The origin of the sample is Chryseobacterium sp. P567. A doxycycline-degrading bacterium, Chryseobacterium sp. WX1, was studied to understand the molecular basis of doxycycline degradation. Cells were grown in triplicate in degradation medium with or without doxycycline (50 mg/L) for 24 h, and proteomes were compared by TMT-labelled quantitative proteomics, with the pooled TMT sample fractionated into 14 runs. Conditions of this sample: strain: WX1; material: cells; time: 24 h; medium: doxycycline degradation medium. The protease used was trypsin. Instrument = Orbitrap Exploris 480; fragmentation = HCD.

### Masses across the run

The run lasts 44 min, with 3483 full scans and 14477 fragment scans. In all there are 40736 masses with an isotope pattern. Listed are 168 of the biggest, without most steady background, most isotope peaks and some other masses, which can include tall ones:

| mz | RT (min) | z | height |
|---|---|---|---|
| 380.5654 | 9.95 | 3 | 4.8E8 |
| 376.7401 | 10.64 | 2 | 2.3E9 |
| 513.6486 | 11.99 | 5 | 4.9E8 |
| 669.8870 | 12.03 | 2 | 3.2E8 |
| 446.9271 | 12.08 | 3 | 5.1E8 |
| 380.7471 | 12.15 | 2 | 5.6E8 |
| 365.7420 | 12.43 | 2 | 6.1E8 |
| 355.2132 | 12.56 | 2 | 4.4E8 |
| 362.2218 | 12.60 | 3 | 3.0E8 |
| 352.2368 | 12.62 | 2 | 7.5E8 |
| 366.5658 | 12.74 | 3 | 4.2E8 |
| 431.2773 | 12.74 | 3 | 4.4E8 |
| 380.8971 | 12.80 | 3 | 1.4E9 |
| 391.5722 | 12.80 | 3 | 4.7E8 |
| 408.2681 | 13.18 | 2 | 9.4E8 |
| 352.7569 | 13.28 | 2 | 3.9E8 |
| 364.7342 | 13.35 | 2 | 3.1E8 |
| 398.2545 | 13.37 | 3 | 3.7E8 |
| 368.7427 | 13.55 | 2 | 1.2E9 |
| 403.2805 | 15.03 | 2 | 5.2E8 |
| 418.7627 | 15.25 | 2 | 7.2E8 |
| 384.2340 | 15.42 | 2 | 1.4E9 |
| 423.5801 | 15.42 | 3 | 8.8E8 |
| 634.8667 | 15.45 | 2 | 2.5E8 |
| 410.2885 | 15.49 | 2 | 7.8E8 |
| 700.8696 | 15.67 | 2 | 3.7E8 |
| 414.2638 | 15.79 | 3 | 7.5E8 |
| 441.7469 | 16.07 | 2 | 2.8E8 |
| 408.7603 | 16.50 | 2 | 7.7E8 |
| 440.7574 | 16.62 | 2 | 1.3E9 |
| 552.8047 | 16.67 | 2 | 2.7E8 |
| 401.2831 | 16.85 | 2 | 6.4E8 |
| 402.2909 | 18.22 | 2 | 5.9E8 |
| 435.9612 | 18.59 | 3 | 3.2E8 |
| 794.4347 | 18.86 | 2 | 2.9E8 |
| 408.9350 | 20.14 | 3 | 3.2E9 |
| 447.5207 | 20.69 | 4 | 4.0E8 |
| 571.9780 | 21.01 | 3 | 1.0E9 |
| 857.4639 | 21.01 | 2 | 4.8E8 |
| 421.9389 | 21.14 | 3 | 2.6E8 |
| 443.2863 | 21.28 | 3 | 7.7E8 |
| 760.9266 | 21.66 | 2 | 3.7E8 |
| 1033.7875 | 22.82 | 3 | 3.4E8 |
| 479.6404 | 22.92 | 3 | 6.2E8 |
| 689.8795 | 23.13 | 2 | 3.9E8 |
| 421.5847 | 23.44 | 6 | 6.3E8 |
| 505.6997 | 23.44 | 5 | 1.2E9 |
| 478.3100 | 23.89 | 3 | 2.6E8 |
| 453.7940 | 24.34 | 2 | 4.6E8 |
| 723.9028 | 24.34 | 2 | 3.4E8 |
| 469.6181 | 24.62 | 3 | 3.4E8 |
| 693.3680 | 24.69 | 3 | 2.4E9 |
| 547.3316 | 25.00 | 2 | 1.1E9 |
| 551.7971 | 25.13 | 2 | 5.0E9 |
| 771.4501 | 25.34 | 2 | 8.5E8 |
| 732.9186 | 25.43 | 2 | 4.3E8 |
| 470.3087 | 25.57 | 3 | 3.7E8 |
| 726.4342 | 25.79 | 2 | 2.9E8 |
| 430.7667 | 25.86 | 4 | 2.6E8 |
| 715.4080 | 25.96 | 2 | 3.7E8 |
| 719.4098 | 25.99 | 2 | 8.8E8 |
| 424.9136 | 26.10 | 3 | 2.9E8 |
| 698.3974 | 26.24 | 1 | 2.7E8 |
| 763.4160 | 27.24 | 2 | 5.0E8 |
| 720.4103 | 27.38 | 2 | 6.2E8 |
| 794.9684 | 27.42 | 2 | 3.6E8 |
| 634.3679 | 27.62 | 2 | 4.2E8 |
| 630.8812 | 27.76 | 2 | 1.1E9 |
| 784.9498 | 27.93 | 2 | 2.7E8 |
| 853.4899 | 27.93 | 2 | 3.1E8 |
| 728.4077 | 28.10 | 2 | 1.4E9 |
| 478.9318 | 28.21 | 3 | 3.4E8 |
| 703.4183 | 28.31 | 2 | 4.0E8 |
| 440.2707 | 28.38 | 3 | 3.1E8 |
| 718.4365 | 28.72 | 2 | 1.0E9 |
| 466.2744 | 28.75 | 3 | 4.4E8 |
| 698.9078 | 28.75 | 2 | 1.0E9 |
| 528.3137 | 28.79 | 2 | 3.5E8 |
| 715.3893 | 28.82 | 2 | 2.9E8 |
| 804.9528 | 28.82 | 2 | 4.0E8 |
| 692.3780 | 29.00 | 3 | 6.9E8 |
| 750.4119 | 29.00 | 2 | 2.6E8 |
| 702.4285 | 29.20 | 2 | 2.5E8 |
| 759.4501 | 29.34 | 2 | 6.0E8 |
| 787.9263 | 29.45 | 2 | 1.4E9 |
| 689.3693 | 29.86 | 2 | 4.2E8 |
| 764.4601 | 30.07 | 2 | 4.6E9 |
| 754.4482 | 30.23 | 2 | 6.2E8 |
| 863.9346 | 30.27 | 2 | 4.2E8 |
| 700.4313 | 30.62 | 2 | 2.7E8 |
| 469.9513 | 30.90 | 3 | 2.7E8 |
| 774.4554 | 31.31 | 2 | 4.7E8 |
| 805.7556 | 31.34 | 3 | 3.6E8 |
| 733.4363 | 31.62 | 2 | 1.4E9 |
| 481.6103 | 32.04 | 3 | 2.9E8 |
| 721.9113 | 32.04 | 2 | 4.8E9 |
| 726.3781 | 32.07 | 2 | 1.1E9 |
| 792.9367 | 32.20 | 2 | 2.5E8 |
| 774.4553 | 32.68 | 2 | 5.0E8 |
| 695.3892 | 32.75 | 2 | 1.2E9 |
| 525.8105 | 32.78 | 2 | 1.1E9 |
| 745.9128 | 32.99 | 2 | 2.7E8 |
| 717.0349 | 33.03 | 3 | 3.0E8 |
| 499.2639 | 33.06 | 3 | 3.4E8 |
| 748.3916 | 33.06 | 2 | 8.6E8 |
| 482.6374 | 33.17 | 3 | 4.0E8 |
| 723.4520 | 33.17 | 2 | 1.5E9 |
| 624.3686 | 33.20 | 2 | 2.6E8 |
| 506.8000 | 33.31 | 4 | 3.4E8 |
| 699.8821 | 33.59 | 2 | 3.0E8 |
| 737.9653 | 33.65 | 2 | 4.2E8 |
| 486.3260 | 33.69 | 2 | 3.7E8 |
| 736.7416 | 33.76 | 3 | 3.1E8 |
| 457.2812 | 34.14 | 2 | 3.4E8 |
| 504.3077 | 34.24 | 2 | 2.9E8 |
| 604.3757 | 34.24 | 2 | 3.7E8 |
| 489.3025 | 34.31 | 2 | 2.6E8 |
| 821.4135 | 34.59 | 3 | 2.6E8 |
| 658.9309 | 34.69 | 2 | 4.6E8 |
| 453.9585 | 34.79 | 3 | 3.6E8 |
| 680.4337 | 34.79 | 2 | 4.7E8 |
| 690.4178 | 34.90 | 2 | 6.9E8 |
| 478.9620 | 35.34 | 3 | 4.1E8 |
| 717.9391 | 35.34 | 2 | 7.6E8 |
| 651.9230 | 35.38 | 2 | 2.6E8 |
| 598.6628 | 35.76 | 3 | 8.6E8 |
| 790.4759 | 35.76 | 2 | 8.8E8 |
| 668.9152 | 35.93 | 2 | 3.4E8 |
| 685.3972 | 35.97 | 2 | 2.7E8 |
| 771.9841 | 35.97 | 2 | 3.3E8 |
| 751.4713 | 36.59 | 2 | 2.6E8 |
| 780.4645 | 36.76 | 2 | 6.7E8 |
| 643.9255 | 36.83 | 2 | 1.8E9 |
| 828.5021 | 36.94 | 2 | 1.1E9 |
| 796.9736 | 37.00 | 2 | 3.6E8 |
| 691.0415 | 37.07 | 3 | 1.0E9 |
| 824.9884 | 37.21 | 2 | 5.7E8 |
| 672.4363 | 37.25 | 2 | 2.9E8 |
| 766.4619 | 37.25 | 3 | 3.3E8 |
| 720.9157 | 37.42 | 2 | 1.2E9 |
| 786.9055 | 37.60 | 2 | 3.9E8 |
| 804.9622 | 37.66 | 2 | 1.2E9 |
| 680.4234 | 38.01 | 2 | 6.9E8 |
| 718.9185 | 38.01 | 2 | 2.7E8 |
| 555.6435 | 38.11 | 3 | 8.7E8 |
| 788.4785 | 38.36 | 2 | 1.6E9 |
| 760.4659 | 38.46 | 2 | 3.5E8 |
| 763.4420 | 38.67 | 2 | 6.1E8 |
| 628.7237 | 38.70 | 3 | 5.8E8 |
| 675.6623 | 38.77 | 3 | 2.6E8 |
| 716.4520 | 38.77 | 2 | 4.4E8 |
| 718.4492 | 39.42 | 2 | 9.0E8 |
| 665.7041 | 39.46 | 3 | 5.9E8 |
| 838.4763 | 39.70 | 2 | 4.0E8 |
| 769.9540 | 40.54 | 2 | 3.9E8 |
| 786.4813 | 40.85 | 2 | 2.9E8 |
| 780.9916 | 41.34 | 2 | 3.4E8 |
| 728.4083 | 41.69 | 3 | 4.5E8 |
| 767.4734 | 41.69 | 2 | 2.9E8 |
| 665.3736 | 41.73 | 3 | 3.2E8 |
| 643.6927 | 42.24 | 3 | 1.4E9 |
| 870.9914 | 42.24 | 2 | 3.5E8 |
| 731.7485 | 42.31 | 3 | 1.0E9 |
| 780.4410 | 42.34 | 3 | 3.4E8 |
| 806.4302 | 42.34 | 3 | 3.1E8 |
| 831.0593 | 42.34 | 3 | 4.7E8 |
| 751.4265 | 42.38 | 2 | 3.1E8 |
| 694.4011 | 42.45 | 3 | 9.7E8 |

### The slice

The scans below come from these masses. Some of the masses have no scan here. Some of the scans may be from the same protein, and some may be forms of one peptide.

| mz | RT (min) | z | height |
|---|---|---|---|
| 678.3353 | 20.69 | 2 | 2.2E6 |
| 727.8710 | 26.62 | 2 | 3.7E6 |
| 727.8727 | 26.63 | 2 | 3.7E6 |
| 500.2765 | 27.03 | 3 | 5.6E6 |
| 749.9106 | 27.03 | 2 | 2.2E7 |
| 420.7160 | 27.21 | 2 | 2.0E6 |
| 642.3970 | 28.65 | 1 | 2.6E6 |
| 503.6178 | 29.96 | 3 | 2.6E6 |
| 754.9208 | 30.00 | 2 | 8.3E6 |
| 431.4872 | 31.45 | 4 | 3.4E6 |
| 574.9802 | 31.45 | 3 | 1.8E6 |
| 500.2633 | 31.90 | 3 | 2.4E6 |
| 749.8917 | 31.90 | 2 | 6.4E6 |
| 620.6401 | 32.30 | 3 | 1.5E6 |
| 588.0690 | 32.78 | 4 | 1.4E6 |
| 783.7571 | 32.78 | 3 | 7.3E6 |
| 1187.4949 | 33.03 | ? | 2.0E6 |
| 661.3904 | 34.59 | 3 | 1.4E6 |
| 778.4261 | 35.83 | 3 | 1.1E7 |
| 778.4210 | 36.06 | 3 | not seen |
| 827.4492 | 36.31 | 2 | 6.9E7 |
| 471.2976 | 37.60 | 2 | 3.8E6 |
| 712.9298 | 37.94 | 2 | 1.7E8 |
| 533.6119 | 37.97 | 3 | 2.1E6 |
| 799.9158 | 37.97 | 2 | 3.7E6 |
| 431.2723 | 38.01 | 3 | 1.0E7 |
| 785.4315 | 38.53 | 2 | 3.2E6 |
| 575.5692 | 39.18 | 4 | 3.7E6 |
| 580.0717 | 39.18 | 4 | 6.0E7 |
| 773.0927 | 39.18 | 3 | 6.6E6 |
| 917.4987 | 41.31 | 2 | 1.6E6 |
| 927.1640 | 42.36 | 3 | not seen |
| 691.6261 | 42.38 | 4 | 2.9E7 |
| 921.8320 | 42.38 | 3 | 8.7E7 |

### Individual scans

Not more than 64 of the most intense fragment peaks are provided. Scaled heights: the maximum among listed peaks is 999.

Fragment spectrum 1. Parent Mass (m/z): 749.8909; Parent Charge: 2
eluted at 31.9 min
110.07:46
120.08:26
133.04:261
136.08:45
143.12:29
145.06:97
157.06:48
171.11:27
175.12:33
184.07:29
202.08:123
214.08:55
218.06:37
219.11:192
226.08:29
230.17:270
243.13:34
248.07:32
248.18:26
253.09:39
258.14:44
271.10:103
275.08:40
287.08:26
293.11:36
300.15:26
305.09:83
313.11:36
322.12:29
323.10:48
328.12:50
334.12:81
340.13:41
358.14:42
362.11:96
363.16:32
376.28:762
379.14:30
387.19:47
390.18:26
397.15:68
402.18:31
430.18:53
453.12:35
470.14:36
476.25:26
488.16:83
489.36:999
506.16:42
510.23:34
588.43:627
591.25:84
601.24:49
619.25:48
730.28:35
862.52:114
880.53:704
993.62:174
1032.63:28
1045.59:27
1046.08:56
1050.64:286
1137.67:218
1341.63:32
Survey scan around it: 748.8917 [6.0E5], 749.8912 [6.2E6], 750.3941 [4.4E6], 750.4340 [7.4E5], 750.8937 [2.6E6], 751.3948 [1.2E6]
First choice: SGGC(cam)SGLEYVLK(tmt)
Confidence: very strong
Runners-up: -
From: Iron-sulfur cluster assembly accessory protein (EG352_15670, A0A1Z3W6M3, Chryseobacterium indologenes)
Ion assignments: 133.04 Imm-C(cam), 136.08 Imm-Y, 143.12 internal GL-CO, 145.06 b2, 171.11 internal GL, 184.07 b3-H2O, 202.08 b3, 218.06 internal GC(cam), 230.17 intact tag, 243.13 internal LE, 248.07 internal C(cam)S, 258.14 internal SGL, 275.08 internal GGC(cam), 287.08 internal GC(cam)S-H2O, 293.11 internal EY, 300.15 internal GLE, 305.09 internal GC(cam)S, 334.12 a4, 362.11 b4, 376.28 y1, 387.19 internal SGLE, 488.16 b6-H2O, 489.36 y2, 506.16 b6, 588.43 y3, 591.25 a7, 601.24 b7-H2O, 619.25 b7, 730.28 b8-H2O, 862.52 y5-H2O, 880.53 y5, 993.62 y6, 1032.63 y7-H2O, 1050.64 y7, 1137.67 y8

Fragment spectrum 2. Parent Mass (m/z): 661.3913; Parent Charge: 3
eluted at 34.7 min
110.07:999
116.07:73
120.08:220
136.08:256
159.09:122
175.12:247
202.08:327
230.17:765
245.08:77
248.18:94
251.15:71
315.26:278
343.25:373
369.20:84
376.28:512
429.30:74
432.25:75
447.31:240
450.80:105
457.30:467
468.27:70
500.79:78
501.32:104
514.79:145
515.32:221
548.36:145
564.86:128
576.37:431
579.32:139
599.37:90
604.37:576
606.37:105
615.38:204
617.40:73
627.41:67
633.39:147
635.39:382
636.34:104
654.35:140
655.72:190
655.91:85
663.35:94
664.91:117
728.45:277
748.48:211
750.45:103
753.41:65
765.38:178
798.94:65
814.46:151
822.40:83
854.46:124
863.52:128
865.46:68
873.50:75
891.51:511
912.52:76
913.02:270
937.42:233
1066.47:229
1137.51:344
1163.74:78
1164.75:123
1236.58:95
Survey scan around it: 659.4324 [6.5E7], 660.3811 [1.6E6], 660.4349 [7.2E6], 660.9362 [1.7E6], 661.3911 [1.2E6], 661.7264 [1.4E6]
First choice: (tmt)-K(tmt)LAEEVTVWVHGR
Confidence: very strong
Runners-up: -
From: Tyrosine--tRNA ligase (tyrS, A0A1Z3VXB2, Chryseobacterium indologenes)
Ion assignments: 110.07 Imm-H, 159.09 Imm-W, 175.12 y1, 230.17 intact tag, 369.20 y3, 450.80 b4^2, 468.27 y4, 515.32 b5^2, 564.86 b6^2, 606.37 b7-H2O^2, 615.38 b7^2, 654.35 y5, 655.72 precursor-NH3^3, 655.91 b8-H2O^2, 664.91 b8^2, 753.41 y6, 854.46 y7

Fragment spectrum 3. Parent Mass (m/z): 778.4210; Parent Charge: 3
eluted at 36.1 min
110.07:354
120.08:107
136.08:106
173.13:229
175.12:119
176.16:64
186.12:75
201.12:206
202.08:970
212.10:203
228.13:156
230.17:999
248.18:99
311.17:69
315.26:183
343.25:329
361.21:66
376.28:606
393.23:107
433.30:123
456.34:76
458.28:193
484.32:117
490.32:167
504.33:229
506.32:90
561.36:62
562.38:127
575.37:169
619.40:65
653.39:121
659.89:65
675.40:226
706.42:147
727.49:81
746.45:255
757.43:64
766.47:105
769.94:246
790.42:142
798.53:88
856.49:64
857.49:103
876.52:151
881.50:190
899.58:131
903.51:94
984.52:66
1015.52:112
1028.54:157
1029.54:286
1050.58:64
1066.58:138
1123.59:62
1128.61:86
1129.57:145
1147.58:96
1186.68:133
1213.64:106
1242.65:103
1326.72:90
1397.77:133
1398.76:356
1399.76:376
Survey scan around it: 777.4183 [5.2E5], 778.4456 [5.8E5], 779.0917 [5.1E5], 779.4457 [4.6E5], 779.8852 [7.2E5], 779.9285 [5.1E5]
First choice: (tmt)-LDPTTM(ox)GSVPNVGLMAQK(tmt)
Confidence: strong
Runners-up: -
From: Isocitrate dehydrogenase [NADP] (EU348_09720, A0A411DM65, Chryseobacterium indologenes)
Ion assignments: 230.17 intact tag, 311.17 internal VPN, 315.26 a1, 343.25 b1, 376.28 y1, 458.28 b2, 504.33 y2, 575.37 y3, 706.42 y4, 757.43 b5, 876.52 y6, 984.52 b8-CH4SO, 1129.57 b9-H2O, 1147.58 b9, 1186.68 y9

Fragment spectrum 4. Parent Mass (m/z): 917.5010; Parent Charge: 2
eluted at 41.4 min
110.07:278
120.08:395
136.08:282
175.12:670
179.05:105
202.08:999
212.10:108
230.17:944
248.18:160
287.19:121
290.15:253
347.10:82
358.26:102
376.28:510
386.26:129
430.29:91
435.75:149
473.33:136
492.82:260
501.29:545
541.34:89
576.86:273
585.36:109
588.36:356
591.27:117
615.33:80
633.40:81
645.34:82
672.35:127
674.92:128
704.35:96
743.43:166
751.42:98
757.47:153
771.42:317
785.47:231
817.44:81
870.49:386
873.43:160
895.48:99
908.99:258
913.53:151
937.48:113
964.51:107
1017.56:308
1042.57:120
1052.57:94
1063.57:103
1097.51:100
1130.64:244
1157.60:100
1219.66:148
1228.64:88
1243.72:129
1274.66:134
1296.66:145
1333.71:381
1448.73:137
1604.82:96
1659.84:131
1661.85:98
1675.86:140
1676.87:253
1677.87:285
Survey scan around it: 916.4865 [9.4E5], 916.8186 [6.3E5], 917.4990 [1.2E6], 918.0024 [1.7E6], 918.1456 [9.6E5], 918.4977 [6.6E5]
First choice: (tmt)-GVDNGVVFLIATEDR
Confidence: very strong
Runners-up: -
From: TPM domain-containing protein (EG352_18800, A0A4U8W078, Chryseobacterium indologenes)
Ion assignments: 120.08 Imm-F, 175.12 y1, 230.17 intact tag, 287.19 b1, 290.15 y2, 358.26 a2, 386.26 b2, 501.29 b3, 591.27 y5, 615.33 b4, 672.35 b5, 704.35 y6, 771.42 b6, 817.44 y7, 870.49 b7, 908.99 precursor-NH3^2, 964.51 y8, 1017.56 b8, 1063.57 y9, 1130.64 b9, 1219.66 y11, 1243.72 b10, 1333.71 y12, 1448.73 y13

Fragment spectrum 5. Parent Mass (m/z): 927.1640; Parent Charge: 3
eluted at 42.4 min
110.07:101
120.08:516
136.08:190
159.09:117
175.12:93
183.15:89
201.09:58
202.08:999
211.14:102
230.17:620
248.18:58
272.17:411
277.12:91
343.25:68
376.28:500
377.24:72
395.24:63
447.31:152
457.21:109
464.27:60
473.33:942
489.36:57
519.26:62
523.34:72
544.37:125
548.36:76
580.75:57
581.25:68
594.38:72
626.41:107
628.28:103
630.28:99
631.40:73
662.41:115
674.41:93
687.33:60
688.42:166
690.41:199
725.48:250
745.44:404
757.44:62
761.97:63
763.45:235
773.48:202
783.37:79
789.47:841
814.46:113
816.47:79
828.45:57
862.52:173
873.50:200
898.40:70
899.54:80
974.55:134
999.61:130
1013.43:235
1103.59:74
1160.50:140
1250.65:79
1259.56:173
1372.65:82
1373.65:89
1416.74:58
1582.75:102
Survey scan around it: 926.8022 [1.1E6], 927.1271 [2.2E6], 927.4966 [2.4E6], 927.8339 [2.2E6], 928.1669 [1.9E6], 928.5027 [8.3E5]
First choice: (tmt)-M(ox)LSIVPLMN(deam)GGGLFETGAGGSAPK(tmt)
Confidence: strong
Runners-up: -
From: Isocitrate dehydrogenase [NADP] (EU348_09720, A0A411DM65, Chryseobacterium indologenes)
Ion assignments: 120.08 Imm-F, 183.15 internal PL-CO, 211.14 internal PL, 230.17 intact tag, 277.12 internal FE, 376.28 y1, 457.21 internal PLMN(deam), 473.33 y2, 544.37 y3, 626.41 b4-CH4SO, 631.40 y4, 662.41 a4, 688.42 y5, 690.41 b4, 725.48 b5-CH4SO, 745.44 y6, 789.47 b5, 816.47 y7, 873.50 y8, 974.55 y9, 999.61 b7, 1103.59 y10, 1250.65 y11, 1416.74 b12

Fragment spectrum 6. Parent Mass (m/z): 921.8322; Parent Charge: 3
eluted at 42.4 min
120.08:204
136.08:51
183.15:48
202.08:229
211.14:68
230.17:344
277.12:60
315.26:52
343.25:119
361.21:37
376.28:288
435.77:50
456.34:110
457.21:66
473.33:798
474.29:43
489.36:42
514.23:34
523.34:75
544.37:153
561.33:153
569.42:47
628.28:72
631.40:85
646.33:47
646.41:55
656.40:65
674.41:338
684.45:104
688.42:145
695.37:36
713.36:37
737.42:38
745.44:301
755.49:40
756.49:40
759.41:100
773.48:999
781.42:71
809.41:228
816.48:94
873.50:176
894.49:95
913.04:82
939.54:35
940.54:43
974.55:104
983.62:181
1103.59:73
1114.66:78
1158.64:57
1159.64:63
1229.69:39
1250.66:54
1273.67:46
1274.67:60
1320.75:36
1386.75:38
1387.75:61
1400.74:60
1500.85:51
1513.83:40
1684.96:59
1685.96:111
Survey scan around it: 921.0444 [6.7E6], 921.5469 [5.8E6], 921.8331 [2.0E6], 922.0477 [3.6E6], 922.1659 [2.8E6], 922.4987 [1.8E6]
Relative to scan 5, this peptide measures about 16.00 Da lighter. Shared peaks include scan 5's y4, y5, y6, y7, y8, y9, y10 and y11. Shifted by that mass: scan 5's b4 to 674.41, b5 to 773.48, b7 to 983.62, b12 to 1400.74.
First choice: (tmt)-MLSIVPLMN(deam)GGGLFETGAGGSAPK(tmt)
Confidence: very strong
Runners-up: -
From: Isocitrate dehydrogenase [NADP] (EU348_09720, A0A411DM65, Chryseobacterium indologenes)
Ion assignments: 120.08 Imm-F, 183.15 internal PL-CO, 211.14 internal PL, 230.17 intact tag, 277.12 internal FE, 361.21 b1, 376.28 y1, 457.21 internal PLMN(deam), 473.33 y2, 474.29 b2, 514.23 internal PLMN(deam)G, 544.37 y3, 561.33 b3, 631.40 y4, 646.41 a4, 656.40 b4-H2O, 674.41 b4, 688.42 y5, 745.44 y6, 773.48 b5, 816.48 y7, 873.50 y8, 974.55 y9, 983.62 b7, 1103.59 y10, 1114.66 b8, 1229.69 b9, 1250.66 y11, 1400.74 b12, 1513.83 b13

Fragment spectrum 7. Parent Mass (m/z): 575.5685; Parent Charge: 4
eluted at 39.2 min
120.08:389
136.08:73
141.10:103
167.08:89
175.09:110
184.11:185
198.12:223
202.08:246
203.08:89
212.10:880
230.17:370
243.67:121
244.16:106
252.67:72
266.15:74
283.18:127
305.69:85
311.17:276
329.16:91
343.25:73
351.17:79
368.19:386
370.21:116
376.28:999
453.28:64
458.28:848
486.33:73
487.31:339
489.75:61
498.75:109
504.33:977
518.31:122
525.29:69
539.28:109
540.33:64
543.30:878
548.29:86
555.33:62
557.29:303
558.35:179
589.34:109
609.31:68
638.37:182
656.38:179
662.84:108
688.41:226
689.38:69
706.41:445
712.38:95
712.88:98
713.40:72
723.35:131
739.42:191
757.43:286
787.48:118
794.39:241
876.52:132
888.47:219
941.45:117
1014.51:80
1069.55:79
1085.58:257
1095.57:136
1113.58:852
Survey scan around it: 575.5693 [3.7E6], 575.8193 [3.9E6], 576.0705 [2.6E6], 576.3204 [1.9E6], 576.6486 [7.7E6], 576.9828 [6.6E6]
First choice: unidentified

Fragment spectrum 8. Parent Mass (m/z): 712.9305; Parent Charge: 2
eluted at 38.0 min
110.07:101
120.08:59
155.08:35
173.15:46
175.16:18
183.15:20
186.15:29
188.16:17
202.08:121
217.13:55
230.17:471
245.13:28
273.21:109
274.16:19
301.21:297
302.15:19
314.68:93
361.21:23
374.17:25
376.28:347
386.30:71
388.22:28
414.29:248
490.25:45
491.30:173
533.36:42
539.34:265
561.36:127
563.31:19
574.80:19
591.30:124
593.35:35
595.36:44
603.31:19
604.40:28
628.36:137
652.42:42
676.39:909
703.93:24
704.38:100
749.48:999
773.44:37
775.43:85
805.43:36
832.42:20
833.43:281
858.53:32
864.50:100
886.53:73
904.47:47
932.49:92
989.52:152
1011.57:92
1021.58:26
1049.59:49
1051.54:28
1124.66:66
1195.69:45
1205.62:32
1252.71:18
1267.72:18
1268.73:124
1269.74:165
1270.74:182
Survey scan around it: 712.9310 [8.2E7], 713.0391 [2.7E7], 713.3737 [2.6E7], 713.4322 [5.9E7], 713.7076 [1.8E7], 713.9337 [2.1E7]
First choice: (tmt)-ALFDPIYK(tmt)
Confidence: very strong
Runners-up: -
From: Taurine catabolism dioxygenase TauD (EU348_10555, A0A411DMK7, Chryseobacterium indologenes)
Ion assignments: 120.08 Imm-F, 230.17 intact tag, 273.21 a1, 301.21 b1, 376.28 y1, 386.30 a2, 414.29 b2, 533.36 a3, 539.34 y2, 561.36 b3, 652.42 y3, 676.39 b4, 703.93 precursor-H2O^2, 749.48 y4, 773.44 b5, 858.53 a6, 864.50 y5, 886.53 b6, 1011.57 y6, 1049.59 b7, 1124.66 y7

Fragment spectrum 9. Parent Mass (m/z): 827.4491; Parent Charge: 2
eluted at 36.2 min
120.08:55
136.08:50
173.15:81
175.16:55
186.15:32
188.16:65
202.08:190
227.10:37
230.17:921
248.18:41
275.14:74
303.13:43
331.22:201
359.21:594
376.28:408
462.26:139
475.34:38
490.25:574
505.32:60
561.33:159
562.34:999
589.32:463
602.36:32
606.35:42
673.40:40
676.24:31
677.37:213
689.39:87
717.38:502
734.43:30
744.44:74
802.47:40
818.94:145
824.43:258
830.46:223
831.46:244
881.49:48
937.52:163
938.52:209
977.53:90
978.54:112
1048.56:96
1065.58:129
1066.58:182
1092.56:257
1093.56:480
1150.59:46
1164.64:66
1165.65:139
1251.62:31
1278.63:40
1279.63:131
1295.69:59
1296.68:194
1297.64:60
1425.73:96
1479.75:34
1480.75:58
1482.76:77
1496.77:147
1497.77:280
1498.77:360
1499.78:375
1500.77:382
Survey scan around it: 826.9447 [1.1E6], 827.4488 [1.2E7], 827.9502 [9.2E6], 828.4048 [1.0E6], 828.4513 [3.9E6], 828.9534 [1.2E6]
First choice: (tmt)-EMVQLFDGEK(tmt)
Confidence: very strong
Runners-up: -
From: DUF4292 domain-containing protein (EU348_05575, A0A411DJZ7, Chryseobacterium indologenes)
Ion assignments: 120.08 Imm-F, 230.17 intact tag, 331.22 a1, 359.21 b1, 376.28 y1, 462.26 a2, 490.25 b2, 505.32 y2, 561.33 a3, 562.34 y3, 589.32 b3, 677.37 y4, 689.39 a4, 717.38 b4, 802.47 a5, 818.94 precursor-NH3^2, 824.43 y5, 830.46 b5, 937.52 y6, 977.53 b6, 1048.56 y7-NH3, 1065.58 y7, 1092.56 b7, 1164.64 y8, 1278.63 b9, 1295.69 y9

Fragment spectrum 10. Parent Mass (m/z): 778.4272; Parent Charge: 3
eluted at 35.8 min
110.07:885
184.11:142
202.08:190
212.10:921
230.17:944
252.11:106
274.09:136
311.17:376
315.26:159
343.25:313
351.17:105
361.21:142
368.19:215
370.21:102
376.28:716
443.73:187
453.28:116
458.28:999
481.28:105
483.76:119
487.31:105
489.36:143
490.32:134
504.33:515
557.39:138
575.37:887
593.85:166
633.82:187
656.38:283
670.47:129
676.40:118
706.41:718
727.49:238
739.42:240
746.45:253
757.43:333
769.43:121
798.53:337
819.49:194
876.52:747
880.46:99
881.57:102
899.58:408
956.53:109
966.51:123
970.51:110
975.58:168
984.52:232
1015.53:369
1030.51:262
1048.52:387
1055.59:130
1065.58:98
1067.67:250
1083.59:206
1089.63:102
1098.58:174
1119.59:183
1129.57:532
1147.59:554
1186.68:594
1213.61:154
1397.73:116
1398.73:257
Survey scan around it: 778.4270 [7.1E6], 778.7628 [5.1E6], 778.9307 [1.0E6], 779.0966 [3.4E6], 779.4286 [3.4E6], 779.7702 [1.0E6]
Same precursor as scan 3 and at about the same time. The peaks in common include scan 3's b5, b9, y1, y2, y3, y4, y6 and y9.
First choice: (tmt)-LDPTTM(ox)GSVPNVGLMAQK(tmt)
Confidence: very strong
Runners-up: -
From: Isocitrate dehydrogenase [NADP] (EU348_09720, A0A411DM65, Chryseobacterium indologenes)
Ion assignments: 184.11 internal PN-CO, 212.10 internal PN, 230.17 intact tag, 311.17 internal VPN, 315.26 a1, 343.25 b1, 368.19 internal PNVG, 376.28 y1, 458.28 b2, 481.28 internal PNVGL, 487.31 y2-NH3, 504.33 y2, 575.37 y3, 593.85 y9^2, 656.38 b4, 706.41 y4, 739.42 b5-H2O, 757.43 b5, 819.49 y5, 876.52 y6, 975.58 y7, 984.52 b8-CH4SO, 1030.51 b8-H2O, 1048.52 b8, 1083.59 b9-CH4SO, 1089.63 y8, 1119.59 a9, 1129.57 b9-H2O, 1147.59 b9, 1186.68 y9

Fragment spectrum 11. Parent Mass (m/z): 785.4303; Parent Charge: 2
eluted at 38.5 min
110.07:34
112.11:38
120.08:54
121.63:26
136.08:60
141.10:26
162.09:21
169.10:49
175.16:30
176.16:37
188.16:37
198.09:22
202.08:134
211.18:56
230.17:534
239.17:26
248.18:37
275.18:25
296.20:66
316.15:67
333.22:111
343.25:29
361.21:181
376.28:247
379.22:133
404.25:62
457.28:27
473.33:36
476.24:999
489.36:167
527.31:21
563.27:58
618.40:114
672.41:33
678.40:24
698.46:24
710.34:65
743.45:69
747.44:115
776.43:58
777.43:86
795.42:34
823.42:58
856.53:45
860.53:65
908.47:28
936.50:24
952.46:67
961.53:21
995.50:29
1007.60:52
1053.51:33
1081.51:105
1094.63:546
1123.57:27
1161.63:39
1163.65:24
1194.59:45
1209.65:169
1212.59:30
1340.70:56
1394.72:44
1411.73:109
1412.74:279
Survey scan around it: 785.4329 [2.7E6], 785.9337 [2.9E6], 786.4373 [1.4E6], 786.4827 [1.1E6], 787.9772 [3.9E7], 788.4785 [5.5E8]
First choice: (tmt)-MN(deam)SFIEELK(tmt)
Confidence: very strong
Runners-up: -
From: Tyrosine--tRNA ligase (tyrS, A0A1Z3VXB2, Chryseobacterium indologenes)
Ion assignments: 120.08 Imm-F, 230.17 intact tag, 333.22 a1, 361.21 b1, 376.28 y1, 476.24 b2, 489.36 y2, 563.27 b3, 618.40 y3, 710.34 b4, 747.44 y4, 776.43 precursor-H2O^2, 795.42 a5, 823.42 b5, 860.53 y5, 952.46 b6, 1007.60 y6, 1053.51 a7, 1081.51 b7, 1094.63 y7, 1194.59 b8, 1209.65 y8

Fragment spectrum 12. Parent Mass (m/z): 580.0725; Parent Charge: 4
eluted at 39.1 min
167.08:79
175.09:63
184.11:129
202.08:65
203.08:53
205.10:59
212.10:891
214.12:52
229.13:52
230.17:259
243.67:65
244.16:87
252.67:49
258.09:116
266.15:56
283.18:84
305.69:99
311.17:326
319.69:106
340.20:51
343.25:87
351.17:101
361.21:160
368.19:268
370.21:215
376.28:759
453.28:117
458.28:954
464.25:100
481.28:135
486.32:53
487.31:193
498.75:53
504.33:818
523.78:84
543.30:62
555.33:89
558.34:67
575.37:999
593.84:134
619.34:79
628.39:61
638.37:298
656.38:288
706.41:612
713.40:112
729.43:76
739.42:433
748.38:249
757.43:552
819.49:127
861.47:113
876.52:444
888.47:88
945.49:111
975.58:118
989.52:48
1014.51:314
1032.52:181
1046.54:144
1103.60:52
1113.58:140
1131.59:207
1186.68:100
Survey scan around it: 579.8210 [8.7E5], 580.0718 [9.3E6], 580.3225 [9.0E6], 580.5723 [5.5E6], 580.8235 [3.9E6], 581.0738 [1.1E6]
Compared with scan 3, the neutral mass is about 15.98 Da lighter. Recurring here: that scan's b2, b5, y1, y2, y3, y4, y6 and y9. Moved by the same mass: that scan's b9 to 1131.59.
First choice: (tmt)-LDPTTMGSVPNVGLMAQK(tmt)
Confidence: very strong
Runners-up: -
From: Isocitrate dehydrogenase [NADP] (EU348_09720, A0A411DM65, Chryseobacterium indologenes)
Ion assignments: 175.09 internal MA-CO, 184.11 internal PN-CO, 203.08 internal MA, 212.10 internal PN, 214.12 internal NV, 230.17 intact tag, 244.16 y2-NH3^2, 252.67 y2^2, 311.17 internal VPN, 343.25 b1, 368.19 internal PNVG, 376.28 y1, 458.28 b2, 481.28 internal PNVGL, 486.32 y2-H2O, 487.31 y2-NH3, 504.33 y2, 555.33 b3, 558.34 y3-NH3, 575.37 y3, 593.84 y9^2, 628.39 a4, 638.37 b4-H2O, 656.38 b4, 706.41 y4, 729.43 a5, 739.42 b5-H2O, 757.43 b5, 819.49 y5, 876.52 y6, 888.47 b6, 945.49 b7, 975.58 y7, 1014.51 b8-H2O, 1032.52 b8, 1103.60 a9, 1113.58 b9-H2O, 1131.59 b9, 1186.68 y9

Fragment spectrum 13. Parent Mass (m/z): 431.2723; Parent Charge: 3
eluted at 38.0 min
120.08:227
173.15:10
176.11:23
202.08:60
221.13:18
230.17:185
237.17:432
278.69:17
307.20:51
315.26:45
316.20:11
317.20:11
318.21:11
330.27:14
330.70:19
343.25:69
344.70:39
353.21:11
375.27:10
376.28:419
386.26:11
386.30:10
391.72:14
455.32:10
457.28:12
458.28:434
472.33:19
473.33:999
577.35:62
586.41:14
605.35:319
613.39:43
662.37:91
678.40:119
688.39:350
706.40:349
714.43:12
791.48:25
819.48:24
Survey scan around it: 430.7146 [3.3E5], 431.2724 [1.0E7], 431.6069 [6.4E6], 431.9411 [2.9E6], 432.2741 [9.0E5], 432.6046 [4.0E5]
First choice: (tmt)-IDFTLPK(tmt)
Confidence: strong
Runners-up: -
From: DUF72 domain-containing protein (EG352_10510, A0AAD1DVR9, Chryseobacterium indologenes)
Ion assignments: 120.08 Imm-F, 230.17 intact tag, 237.17 y2^2, 315.26 a1, 343.25 b1, 376.28 y1, 455.32 y2-H2O, 458.28 b2, 473.33 y2, 577.35 a3, 586.41 y3, 605.35 b3, 678.40 a4, 688.39 b4-H2O, 706.40 b4, 791.48 a5, 819.48 b5

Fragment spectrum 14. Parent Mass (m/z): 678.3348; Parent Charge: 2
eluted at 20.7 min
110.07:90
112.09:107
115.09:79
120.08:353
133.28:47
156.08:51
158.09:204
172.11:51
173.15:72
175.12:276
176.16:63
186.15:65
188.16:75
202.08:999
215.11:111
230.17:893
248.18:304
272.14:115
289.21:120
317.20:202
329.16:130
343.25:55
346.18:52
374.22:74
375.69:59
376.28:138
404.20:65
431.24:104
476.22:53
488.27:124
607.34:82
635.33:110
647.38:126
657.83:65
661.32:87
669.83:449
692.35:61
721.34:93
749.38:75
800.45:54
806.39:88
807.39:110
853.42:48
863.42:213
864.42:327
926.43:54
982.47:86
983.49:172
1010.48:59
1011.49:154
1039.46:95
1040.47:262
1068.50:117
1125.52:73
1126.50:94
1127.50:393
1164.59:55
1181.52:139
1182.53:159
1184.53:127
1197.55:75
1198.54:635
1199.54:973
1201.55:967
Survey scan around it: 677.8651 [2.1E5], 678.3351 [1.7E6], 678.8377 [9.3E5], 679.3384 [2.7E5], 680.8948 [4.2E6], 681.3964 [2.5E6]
First choice: (tmt)-SGGGFGGGGFGGGR
Confidence: very strong
Runners-up: -
From: Keratin, type II cytoskeletal 2 epidermal (KRT2, P35908, Homo sapiens) (or a close relative), a common contaminant
Ion assignments: 112.09 Imm-R-NH3, 120.08 Imm-F, 158.09 y1-NH3, 175.12 y1, 215.11 y2-NH3, 230.17 intact tag, 272.14 y3-NH3, 289.21 a1, 317.20 b1, 329.16 y4-NH3, 346.18 y4, 374.22 b2, 431.24 b3, 476.22 y5-NH3, 488.27 b4, 607.34 a5, 635.33 b5, 669.83 precursor-NH3^2, 692.35 b6, 721.34 y9, 749.38 b7, 806.39 b8, 863.42 b9, 1010.48 b10, 1039.46 y13

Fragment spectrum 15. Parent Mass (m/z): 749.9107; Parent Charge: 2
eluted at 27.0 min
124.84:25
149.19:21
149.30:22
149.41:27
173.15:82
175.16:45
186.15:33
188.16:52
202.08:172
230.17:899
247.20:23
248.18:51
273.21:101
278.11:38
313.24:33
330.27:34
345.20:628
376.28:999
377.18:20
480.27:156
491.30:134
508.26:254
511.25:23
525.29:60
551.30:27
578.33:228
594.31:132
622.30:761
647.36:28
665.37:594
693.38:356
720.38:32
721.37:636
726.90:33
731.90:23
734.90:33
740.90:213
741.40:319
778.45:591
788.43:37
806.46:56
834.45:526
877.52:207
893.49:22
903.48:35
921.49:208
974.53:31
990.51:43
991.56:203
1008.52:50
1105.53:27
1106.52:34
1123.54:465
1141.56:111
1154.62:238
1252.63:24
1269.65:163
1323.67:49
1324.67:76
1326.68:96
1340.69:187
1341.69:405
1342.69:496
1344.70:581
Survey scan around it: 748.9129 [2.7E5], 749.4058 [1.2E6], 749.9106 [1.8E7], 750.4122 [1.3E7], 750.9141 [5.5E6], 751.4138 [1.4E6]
First choice: (tmt)-DYNVLSSDK(tmt)
Confidence: very strong
Runners-up: -
From: DUF4292 domain-containing protein (EU348_05575, A0A411DJZ7, Chryseobacterium indologenes)
Ion assignments: 230.17 intact tag, 278.11 internal YN, 345.20 b1, 376.28 y1, 377.18 internal YNV, 480.27 a2, 491.30 y2, 508.26 b2, 578.33 y3, 594.31 a3, 622.30 b3, 647.36 y4-H2O, 665.37 y4, 693.38 a4, 721.37 b4, 740.90 precursor-H2O^2, 741.40 precursor-NH3^2, 778.45 y5, 806.46 a5, 834.45 b5, 877.52 y6, 893.49 a6, 903.48 b6-H2O, 921.49 b6, 974.53 y7-NH3, 990.51 b7-H2O, 991.56 y7, 1008.52 b7, 1105.53 b8-H2O, 1106.52 b8-NH3, 1123.54 b8, 1154.62 y8

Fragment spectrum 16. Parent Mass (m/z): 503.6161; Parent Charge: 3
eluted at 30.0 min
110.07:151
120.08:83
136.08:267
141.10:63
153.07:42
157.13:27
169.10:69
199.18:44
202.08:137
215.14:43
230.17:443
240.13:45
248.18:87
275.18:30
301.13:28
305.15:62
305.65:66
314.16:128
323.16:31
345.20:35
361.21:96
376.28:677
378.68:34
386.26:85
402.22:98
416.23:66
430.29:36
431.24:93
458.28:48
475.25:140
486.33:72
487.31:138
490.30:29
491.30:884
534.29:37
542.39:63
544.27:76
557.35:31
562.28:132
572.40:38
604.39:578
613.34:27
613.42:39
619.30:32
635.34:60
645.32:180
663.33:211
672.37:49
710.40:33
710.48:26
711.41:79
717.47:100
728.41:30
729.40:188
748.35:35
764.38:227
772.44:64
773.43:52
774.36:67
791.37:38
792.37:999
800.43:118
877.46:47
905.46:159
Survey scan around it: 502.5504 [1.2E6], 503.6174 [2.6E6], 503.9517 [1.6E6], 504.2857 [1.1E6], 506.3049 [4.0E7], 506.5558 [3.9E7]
First choice: (tmt)-MNSTEILDK(tmt)
Confidence: very strong
Runners-up: -
From: Taurine catabolism dioxygenase TauD (EU348_10555, A0A411DMK7, Chryseobacterium indologenes)
Ion assignments: 230.17 intact tag, 361.21 b1, 376.28 y1, 475.25 b2, 491.30 y2, 534.29 a3, 544.27 b3-H2O, 562.28 b3, 604.39 y3, 635.34 a4, 645.32 b4-H2O, 663.33 b4, 717.47 y4, 764.38 a5, 774.36 b5-H2O, 792.37 b5, 877.46 a6, 905.46 b6

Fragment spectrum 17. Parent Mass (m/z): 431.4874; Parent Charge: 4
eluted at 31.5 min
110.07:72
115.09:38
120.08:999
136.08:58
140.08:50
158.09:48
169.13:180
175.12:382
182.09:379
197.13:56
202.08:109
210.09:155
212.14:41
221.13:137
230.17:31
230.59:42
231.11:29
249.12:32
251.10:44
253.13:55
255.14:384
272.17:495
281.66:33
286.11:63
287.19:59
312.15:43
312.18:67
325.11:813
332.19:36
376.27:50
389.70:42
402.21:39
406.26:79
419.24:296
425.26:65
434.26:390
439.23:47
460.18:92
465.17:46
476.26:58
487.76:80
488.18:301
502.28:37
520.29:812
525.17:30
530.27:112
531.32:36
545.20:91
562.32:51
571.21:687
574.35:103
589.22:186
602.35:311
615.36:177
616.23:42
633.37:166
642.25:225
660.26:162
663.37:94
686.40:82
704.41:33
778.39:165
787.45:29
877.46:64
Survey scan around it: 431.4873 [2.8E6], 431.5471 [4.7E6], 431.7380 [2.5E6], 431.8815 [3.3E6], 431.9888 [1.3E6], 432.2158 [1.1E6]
First choice: (tmt)-GFPAFPVDTHIHR
Confidence: very strong
Runners-up: -
From: Endonuclease III (nth, A0A411DRX6, Chryseobacterium indologenes)
Ion assignments: 110.07 Imm-H, 120.08 Imm-F, 158.09 y1-NH3, 175.12 y1, 230.17 intact tag, 281.66 y4^2, 287.19 b1, 312.15 internal PVD, 312.18 y2, 332.19 y5^2, 389.70 y6^2, 406.26 a2, 425.26 y3, 434.26 b2, 439.23 y7^2, 487.76 y8^2, 531.32 b3, 562.32 y4, 574.35 a4, 602.35 b4, 663.37 y5, 778.39 y6, 877.46 y7

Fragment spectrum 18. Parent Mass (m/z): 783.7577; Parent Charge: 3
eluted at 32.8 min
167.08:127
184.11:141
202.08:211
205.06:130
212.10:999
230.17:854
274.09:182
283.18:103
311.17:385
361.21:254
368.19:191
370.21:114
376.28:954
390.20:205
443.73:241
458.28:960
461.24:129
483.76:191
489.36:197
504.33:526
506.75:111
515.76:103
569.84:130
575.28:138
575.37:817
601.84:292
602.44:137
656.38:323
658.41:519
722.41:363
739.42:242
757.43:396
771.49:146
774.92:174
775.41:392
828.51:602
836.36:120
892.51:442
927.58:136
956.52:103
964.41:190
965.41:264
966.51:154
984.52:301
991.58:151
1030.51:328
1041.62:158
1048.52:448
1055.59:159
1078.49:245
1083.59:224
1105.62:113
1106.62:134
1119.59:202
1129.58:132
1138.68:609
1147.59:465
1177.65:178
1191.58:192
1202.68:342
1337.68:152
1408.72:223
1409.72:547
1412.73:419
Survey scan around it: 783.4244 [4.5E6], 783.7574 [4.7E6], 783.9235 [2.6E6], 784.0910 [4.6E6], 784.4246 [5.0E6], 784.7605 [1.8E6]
Relative to scan 10, the neutral mass is about 15.99 Da heavier. Recurring here: that scan's b2, b4, b5, b8, b9, y1, y2 and y3. Moved by the same mass: scan 10's y4 to 722.41, y6 to 892.51, y7 to 991.58, y8 to 1105.62, y9 to 1202.68.
First choice: (tmt)-LDPTTM(ox)GSVPNVGLM(ox)AQK(tmt)
Confidence: very strong
Runners-up: -
From: Isocitrate dehydrogenase [NADP] (EU348_09720, A0A411DM65, Chryseobacterium indologenes)
Ion assignments: 230.17 intact tag, 311.17 internal VPN, 368.19 internal PNVG, 376.28 y1, 458.28 b2, 504.33 y2, 569.84 y9-CH4SO^2, 575.37 y3, 601.84 y9^2, 656.38 b4, 658.41 y4-CH4SO, 722.41 y4, 739.42 b5-H2O, 757.43 b5, 771.49 y5-CH4SO, 828.51 y6-CH4SO, 892.51 y6, 927.58 y7-CH4SO, 984.52 b8-CH4SO, 991.58 y7, 1030.51 b8-H2O, 1041.62 y8-CH4SO, 1048.52 b8, 1083.59 b9-CH4SO, 1105.62 y8, 1106.62 y8 iso1, 1119.59 a9, 1129.58 b9-H2O, 1138.68 y9-CH4SO, 1147.59 b9, 1202.68 y9

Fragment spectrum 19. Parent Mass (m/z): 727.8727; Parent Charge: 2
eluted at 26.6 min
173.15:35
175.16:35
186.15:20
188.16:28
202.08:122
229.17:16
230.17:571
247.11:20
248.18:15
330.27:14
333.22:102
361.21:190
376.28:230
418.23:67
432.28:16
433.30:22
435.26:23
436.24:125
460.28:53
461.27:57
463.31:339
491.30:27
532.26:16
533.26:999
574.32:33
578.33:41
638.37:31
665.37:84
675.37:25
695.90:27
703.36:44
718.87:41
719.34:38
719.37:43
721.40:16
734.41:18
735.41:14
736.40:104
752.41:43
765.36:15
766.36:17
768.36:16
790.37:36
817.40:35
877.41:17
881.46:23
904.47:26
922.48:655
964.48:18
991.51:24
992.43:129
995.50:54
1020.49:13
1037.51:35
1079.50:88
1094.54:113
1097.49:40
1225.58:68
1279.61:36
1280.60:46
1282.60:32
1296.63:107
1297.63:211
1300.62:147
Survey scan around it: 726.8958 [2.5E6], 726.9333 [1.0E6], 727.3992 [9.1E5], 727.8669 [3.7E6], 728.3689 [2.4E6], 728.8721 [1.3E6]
First choice: (tmt)-MGDWASDSK(tmt)
Confidence: very strong
Runners-up: -
From: Isocitrate dehydrogenase [NADP] (EU348_09720, A0A411DM65, Chryseobacterium indologenes)
Ion assignments: 230.17 intact tag, 333.22 a1, 361.21 b1, 376.28 y1, 418.23 b2, 463.31 y2, 533.26 b3, 578.33 y3, 665.37 y4, 718.87 precursor-H2O^2, 719.34 b4, 719.37 y5-NH3, 736.40 y5, 790.37 b5, 877.41 b6, 904.47 y6-H2O, 922.48 y6, 992.43 b7, 1020.49 y7-NH3, 1037.51 y7

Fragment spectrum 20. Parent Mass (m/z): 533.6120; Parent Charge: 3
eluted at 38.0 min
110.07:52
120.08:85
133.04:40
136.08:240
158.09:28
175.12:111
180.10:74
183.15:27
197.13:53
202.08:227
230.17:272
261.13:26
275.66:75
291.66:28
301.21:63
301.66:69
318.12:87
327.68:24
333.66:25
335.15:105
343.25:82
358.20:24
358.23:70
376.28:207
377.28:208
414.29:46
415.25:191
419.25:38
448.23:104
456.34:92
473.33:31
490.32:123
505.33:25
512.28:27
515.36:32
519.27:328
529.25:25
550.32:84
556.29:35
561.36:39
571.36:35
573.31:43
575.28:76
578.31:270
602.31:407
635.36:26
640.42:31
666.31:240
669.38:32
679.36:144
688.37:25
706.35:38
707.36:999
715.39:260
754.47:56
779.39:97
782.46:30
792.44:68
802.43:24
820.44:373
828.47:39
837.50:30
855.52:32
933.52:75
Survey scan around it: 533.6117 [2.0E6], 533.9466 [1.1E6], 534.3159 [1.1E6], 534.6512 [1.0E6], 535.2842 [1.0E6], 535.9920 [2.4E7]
First choice: (tmt)-QGYEILM(ox)ALC(cam)R
Confidence: very strong
Runners-up: -
From: 1,2-phenylacetyl-CoA epoxidase subunit A (EU348_20025, A0A411DSI6, Chryseobacterium indologenes)
Ion assignments: 133.04 Imm-C(cam), 136.08 Imm-Y, 158.09 y1-NH3, 175.12 y1, 230.17 intact tag, 261.13 internal LM(ox), 301.66 y5-CH4SO^2, 318.12 y2-NH3, 333.66 y5^2, 335.15 y2, 358.23 b1, 415.25 b2, 448.23 y3, 512.28 precursor-CH4SO^3, 519.27 y4, 550.32 a3, 578.31 b3, 602.31 y5-CH4SO, 666.31 y5, 679.36 a4, 707.36 b4, 715.39 y6-CH4SO, 779.39 y6, 792.44 a5, 802.43 b5-H2O, 820.44 b5, 828.47 y7-CH4SO, 933.52 b6

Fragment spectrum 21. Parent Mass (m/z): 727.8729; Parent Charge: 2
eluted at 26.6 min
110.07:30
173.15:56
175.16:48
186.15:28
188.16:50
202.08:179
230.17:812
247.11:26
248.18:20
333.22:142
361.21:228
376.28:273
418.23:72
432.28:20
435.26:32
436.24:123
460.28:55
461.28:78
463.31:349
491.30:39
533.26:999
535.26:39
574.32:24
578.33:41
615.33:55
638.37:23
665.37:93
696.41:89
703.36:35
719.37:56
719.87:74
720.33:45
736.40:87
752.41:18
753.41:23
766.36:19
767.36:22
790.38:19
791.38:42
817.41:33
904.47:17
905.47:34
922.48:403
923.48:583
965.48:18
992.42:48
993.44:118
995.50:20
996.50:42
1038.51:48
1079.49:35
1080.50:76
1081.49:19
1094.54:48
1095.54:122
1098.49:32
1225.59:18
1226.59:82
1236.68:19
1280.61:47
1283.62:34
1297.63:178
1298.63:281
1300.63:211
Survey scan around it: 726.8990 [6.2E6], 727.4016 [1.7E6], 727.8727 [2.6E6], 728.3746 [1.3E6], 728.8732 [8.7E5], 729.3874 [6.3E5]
The same precursor as scan 19 and at about the same time. The peaks in common include that scan's b3, b5, y1, y2, y3, y4, y5 and y6.
First choice: (tmt)-MGDWASDSK(tmt)
Confidence: very strong
Runners-up: -
From: Isocitrate dehydrogenase [NADP] (EU348_09720, A0A411DM65, Chryseobacterium indologenes)
Ion assignments: 230.17 intact tag, 333.22 a1, 361.21 b1, 376.28 y1, 418.23 b2, 463.31 y2, 533.26 b3, 578.33 y3, 665.37 y4, 736.40 y5, 790.38 b5, 904.47 y6-H2O, 922.48 y6, 1094.54 y8

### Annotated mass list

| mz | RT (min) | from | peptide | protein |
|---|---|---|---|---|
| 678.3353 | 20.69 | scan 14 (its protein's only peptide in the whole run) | (tmt)-SGGGFGGGGFGGGR | KRT2 of Homo sapiens (or a close relative), a contaminant (rests on one peptide) |
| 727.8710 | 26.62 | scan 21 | (tmt)-MGDWASDSK(tmt) | Isocitrate dehydrogenase [NADP] (A0A411DM65) |
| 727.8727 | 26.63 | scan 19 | (tmt)-MGDWASDSK(tmt) | Isocitrate dehydrogenase [NADP] (A0A411DM65) |
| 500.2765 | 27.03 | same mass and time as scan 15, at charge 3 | (tmt)-DYNVLSSDK(tmt) | DUF4292 domain-containing protein (A0A411DJZ7) |
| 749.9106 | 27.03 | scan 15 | (tmt)-DYNVLSSDK(tmt) | DUF4292 domain-containing protein (A0A411DJZ7) |
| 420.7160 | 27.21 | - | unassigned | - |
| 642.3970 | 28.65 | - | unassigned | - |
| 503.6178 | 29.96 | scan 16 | (tmt)-MNSTEILDK(tmt) | Taurine catabolism dioxygenase TauD (A0A411DMK7) |
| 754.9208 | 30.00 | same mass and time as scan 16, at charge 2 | (tmt)-MNSTEILDK(tmt) | Taurine catabolism dioxygenase TauD (A0A411DMK7) |
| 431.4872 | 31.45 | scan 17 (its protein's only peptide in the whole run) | (tmt)-GFPAFPVDTHIHR | nth (rests on one peptide) |
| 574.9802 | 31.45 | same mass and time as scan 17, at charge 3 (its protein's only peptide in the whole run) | (tmt)-GFPAFPVDTHIHR | nth (rests on one peptide) |
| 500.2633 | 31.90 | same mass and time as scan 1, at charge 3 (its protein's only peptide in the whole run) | SGGC(cam)SGLEYVLK(tmt) | Iron-sulfur cluster assembly accessory protein (A0A1Z3W6M3) (rests on one peptide) |
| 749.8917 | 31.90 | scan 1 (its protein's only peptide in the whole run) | SGGC(cam)SGLEYVLK(tmt) | Iron-sulfur cluster assembly accessory protein (A0A1Z3W6M3) (rests on one peptide) |
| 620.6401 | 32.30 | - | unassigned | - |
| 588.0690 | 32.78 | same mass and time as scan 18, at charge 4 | (tmt)-LDPTTM(ox)GSVPNVGLM(ox)AQK(tmt) | Isocitrate dehydrogenase [NADP] (A0A411DM65) |
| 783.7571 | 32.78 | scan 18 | (tmt)-LDPTTM(ox)GSVPNVGLM(ox)AQK(tmt) | Isocitrate dehydrogenase [NADP] (A0A411DM65) |
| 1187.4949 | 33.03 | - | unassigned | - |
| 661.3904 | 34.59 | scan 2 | (tmt)-K(tmt)LAEEVTVWVHGR | tyrS |
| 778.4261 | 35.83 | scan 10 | (tmt)-LDPTTM(ox)GSVPNVGLMAQK(tmt) | Isocitrate dehydrogenase [NADP] (A0A411DM65) |
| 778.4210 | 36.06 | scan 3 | (tmt)-LDPTTM(ox)GSVPNVGLMAQK(tmt) | Isocitrate dehydrogenase [NADP] (A0A411DM65) |
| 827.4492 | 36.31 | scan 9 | (tmt)-EMVQLFDGEK(tmt) | DUF4292 domain-containing protein (A0A411DJZ7) |
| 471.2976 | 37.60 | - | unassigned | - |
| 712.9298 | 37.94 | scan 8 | (tmt)-ALFDPIYK(tmt) | Taurine catabolism dioxygenase TauD (A0A411DMK7) |
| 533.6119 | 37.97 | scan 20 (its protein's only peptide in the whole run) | (tmt)-QGYEILM(ox)ALC(cam)R | 1,2-phenylacetyl-CoA epoxidase subunit A (A0A411DSI6) (rests on one peptide) |
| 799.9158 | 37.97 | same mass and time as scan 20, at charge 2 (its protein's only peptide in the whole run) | (tmt)-QGYEILM(ox)ALC(cam)R | 1,2-phenylacetyl-CoA epoxidase subunit A (A0A411DSI6) (rests on one peptide) |
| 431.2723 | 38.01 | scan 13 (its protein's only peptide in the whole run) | (tmt)-IDFTLPK(tmt) | DUF72 domain-containing protein (A0AAD1DVR9) (rests on one peptide) |
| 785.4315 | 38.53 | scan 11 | (tmt)-MN(deam)SFIEELK(tmt) | tyrS |
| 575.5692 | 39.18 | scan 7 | unassigned | - |
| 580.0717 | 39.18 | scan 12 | (tmt)-LDPTTMGSVPNVGLMAQK(tmt) | Isocitrate dehydrogenase [NADP] (A0A411DM65) |
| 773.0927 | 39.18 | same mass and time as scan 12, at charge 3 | (tmt)-LDPTTMGSVPNVGLMAQK(tmt) | Isocitrate dehydrogenase [NADP] (A0A411DM65) |
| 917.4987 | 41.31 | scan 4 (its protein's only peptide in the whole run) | (tmt)-GVDNGVVFLIATEDR | TPM domain-containing protein (A0A4U8W078) (rests on one peptide) |
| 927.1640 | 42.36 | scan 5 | (tmt)-M(ox)LSIVPLMN(deam)GGGLFETGAGGSAPK(tmt) | Isocitrate dehydrogenase [NADP] (A0A411DM65) |
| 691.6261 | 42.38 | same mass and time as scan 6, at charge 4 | (tmt)-MLSIVPLMN(deam)GGGLFETGAGGSAPK(tmt) | Isocitrate dehydrogenase [NADP] (A0A411DM65) |
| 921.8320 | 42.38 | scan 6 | (tmt)-MLSIVPLMN(deam)GGGLFETGAGGSAPK(tmt) | Isocitrate dehydrogenase [NADP] (A0A411DM65) |

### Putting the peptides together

- Scans 2 and 11: 2 peptides of Tyrosine--tRNA ligase (tyrS, A0A1Z3VXB2, Chryseobacterium indologenes). These scans cover residues 1-9 and 302-314 of its 431 residues.
- Scans 3, 5, 6, 10, 12, 18, 19 and 21: 3 peptides of Isocitrate dehydrogenase [NADP] (EU348_09720, A0A411DM65, Chryseobacterium indologenes). These scans cover residues 163-171, 398-415 and 564-587 of its 739 residues.
- Scans 8 and 16: 2 peptides of Taurine catabolism dioxygenase TauD (EU348_10555, A0A411DMK7, Chryseobacterium indologenes). These scans cover residues 1-9 and 213-220 of its 365 residues.
- Scans 9 and 15: 2 peptides of DUF4292 domain-containing protein (EU348_05575, A0A411DJZ7, Chryseobacterium indologenes). These scans cover residues 96-105 and 153-161 of its 228 residues.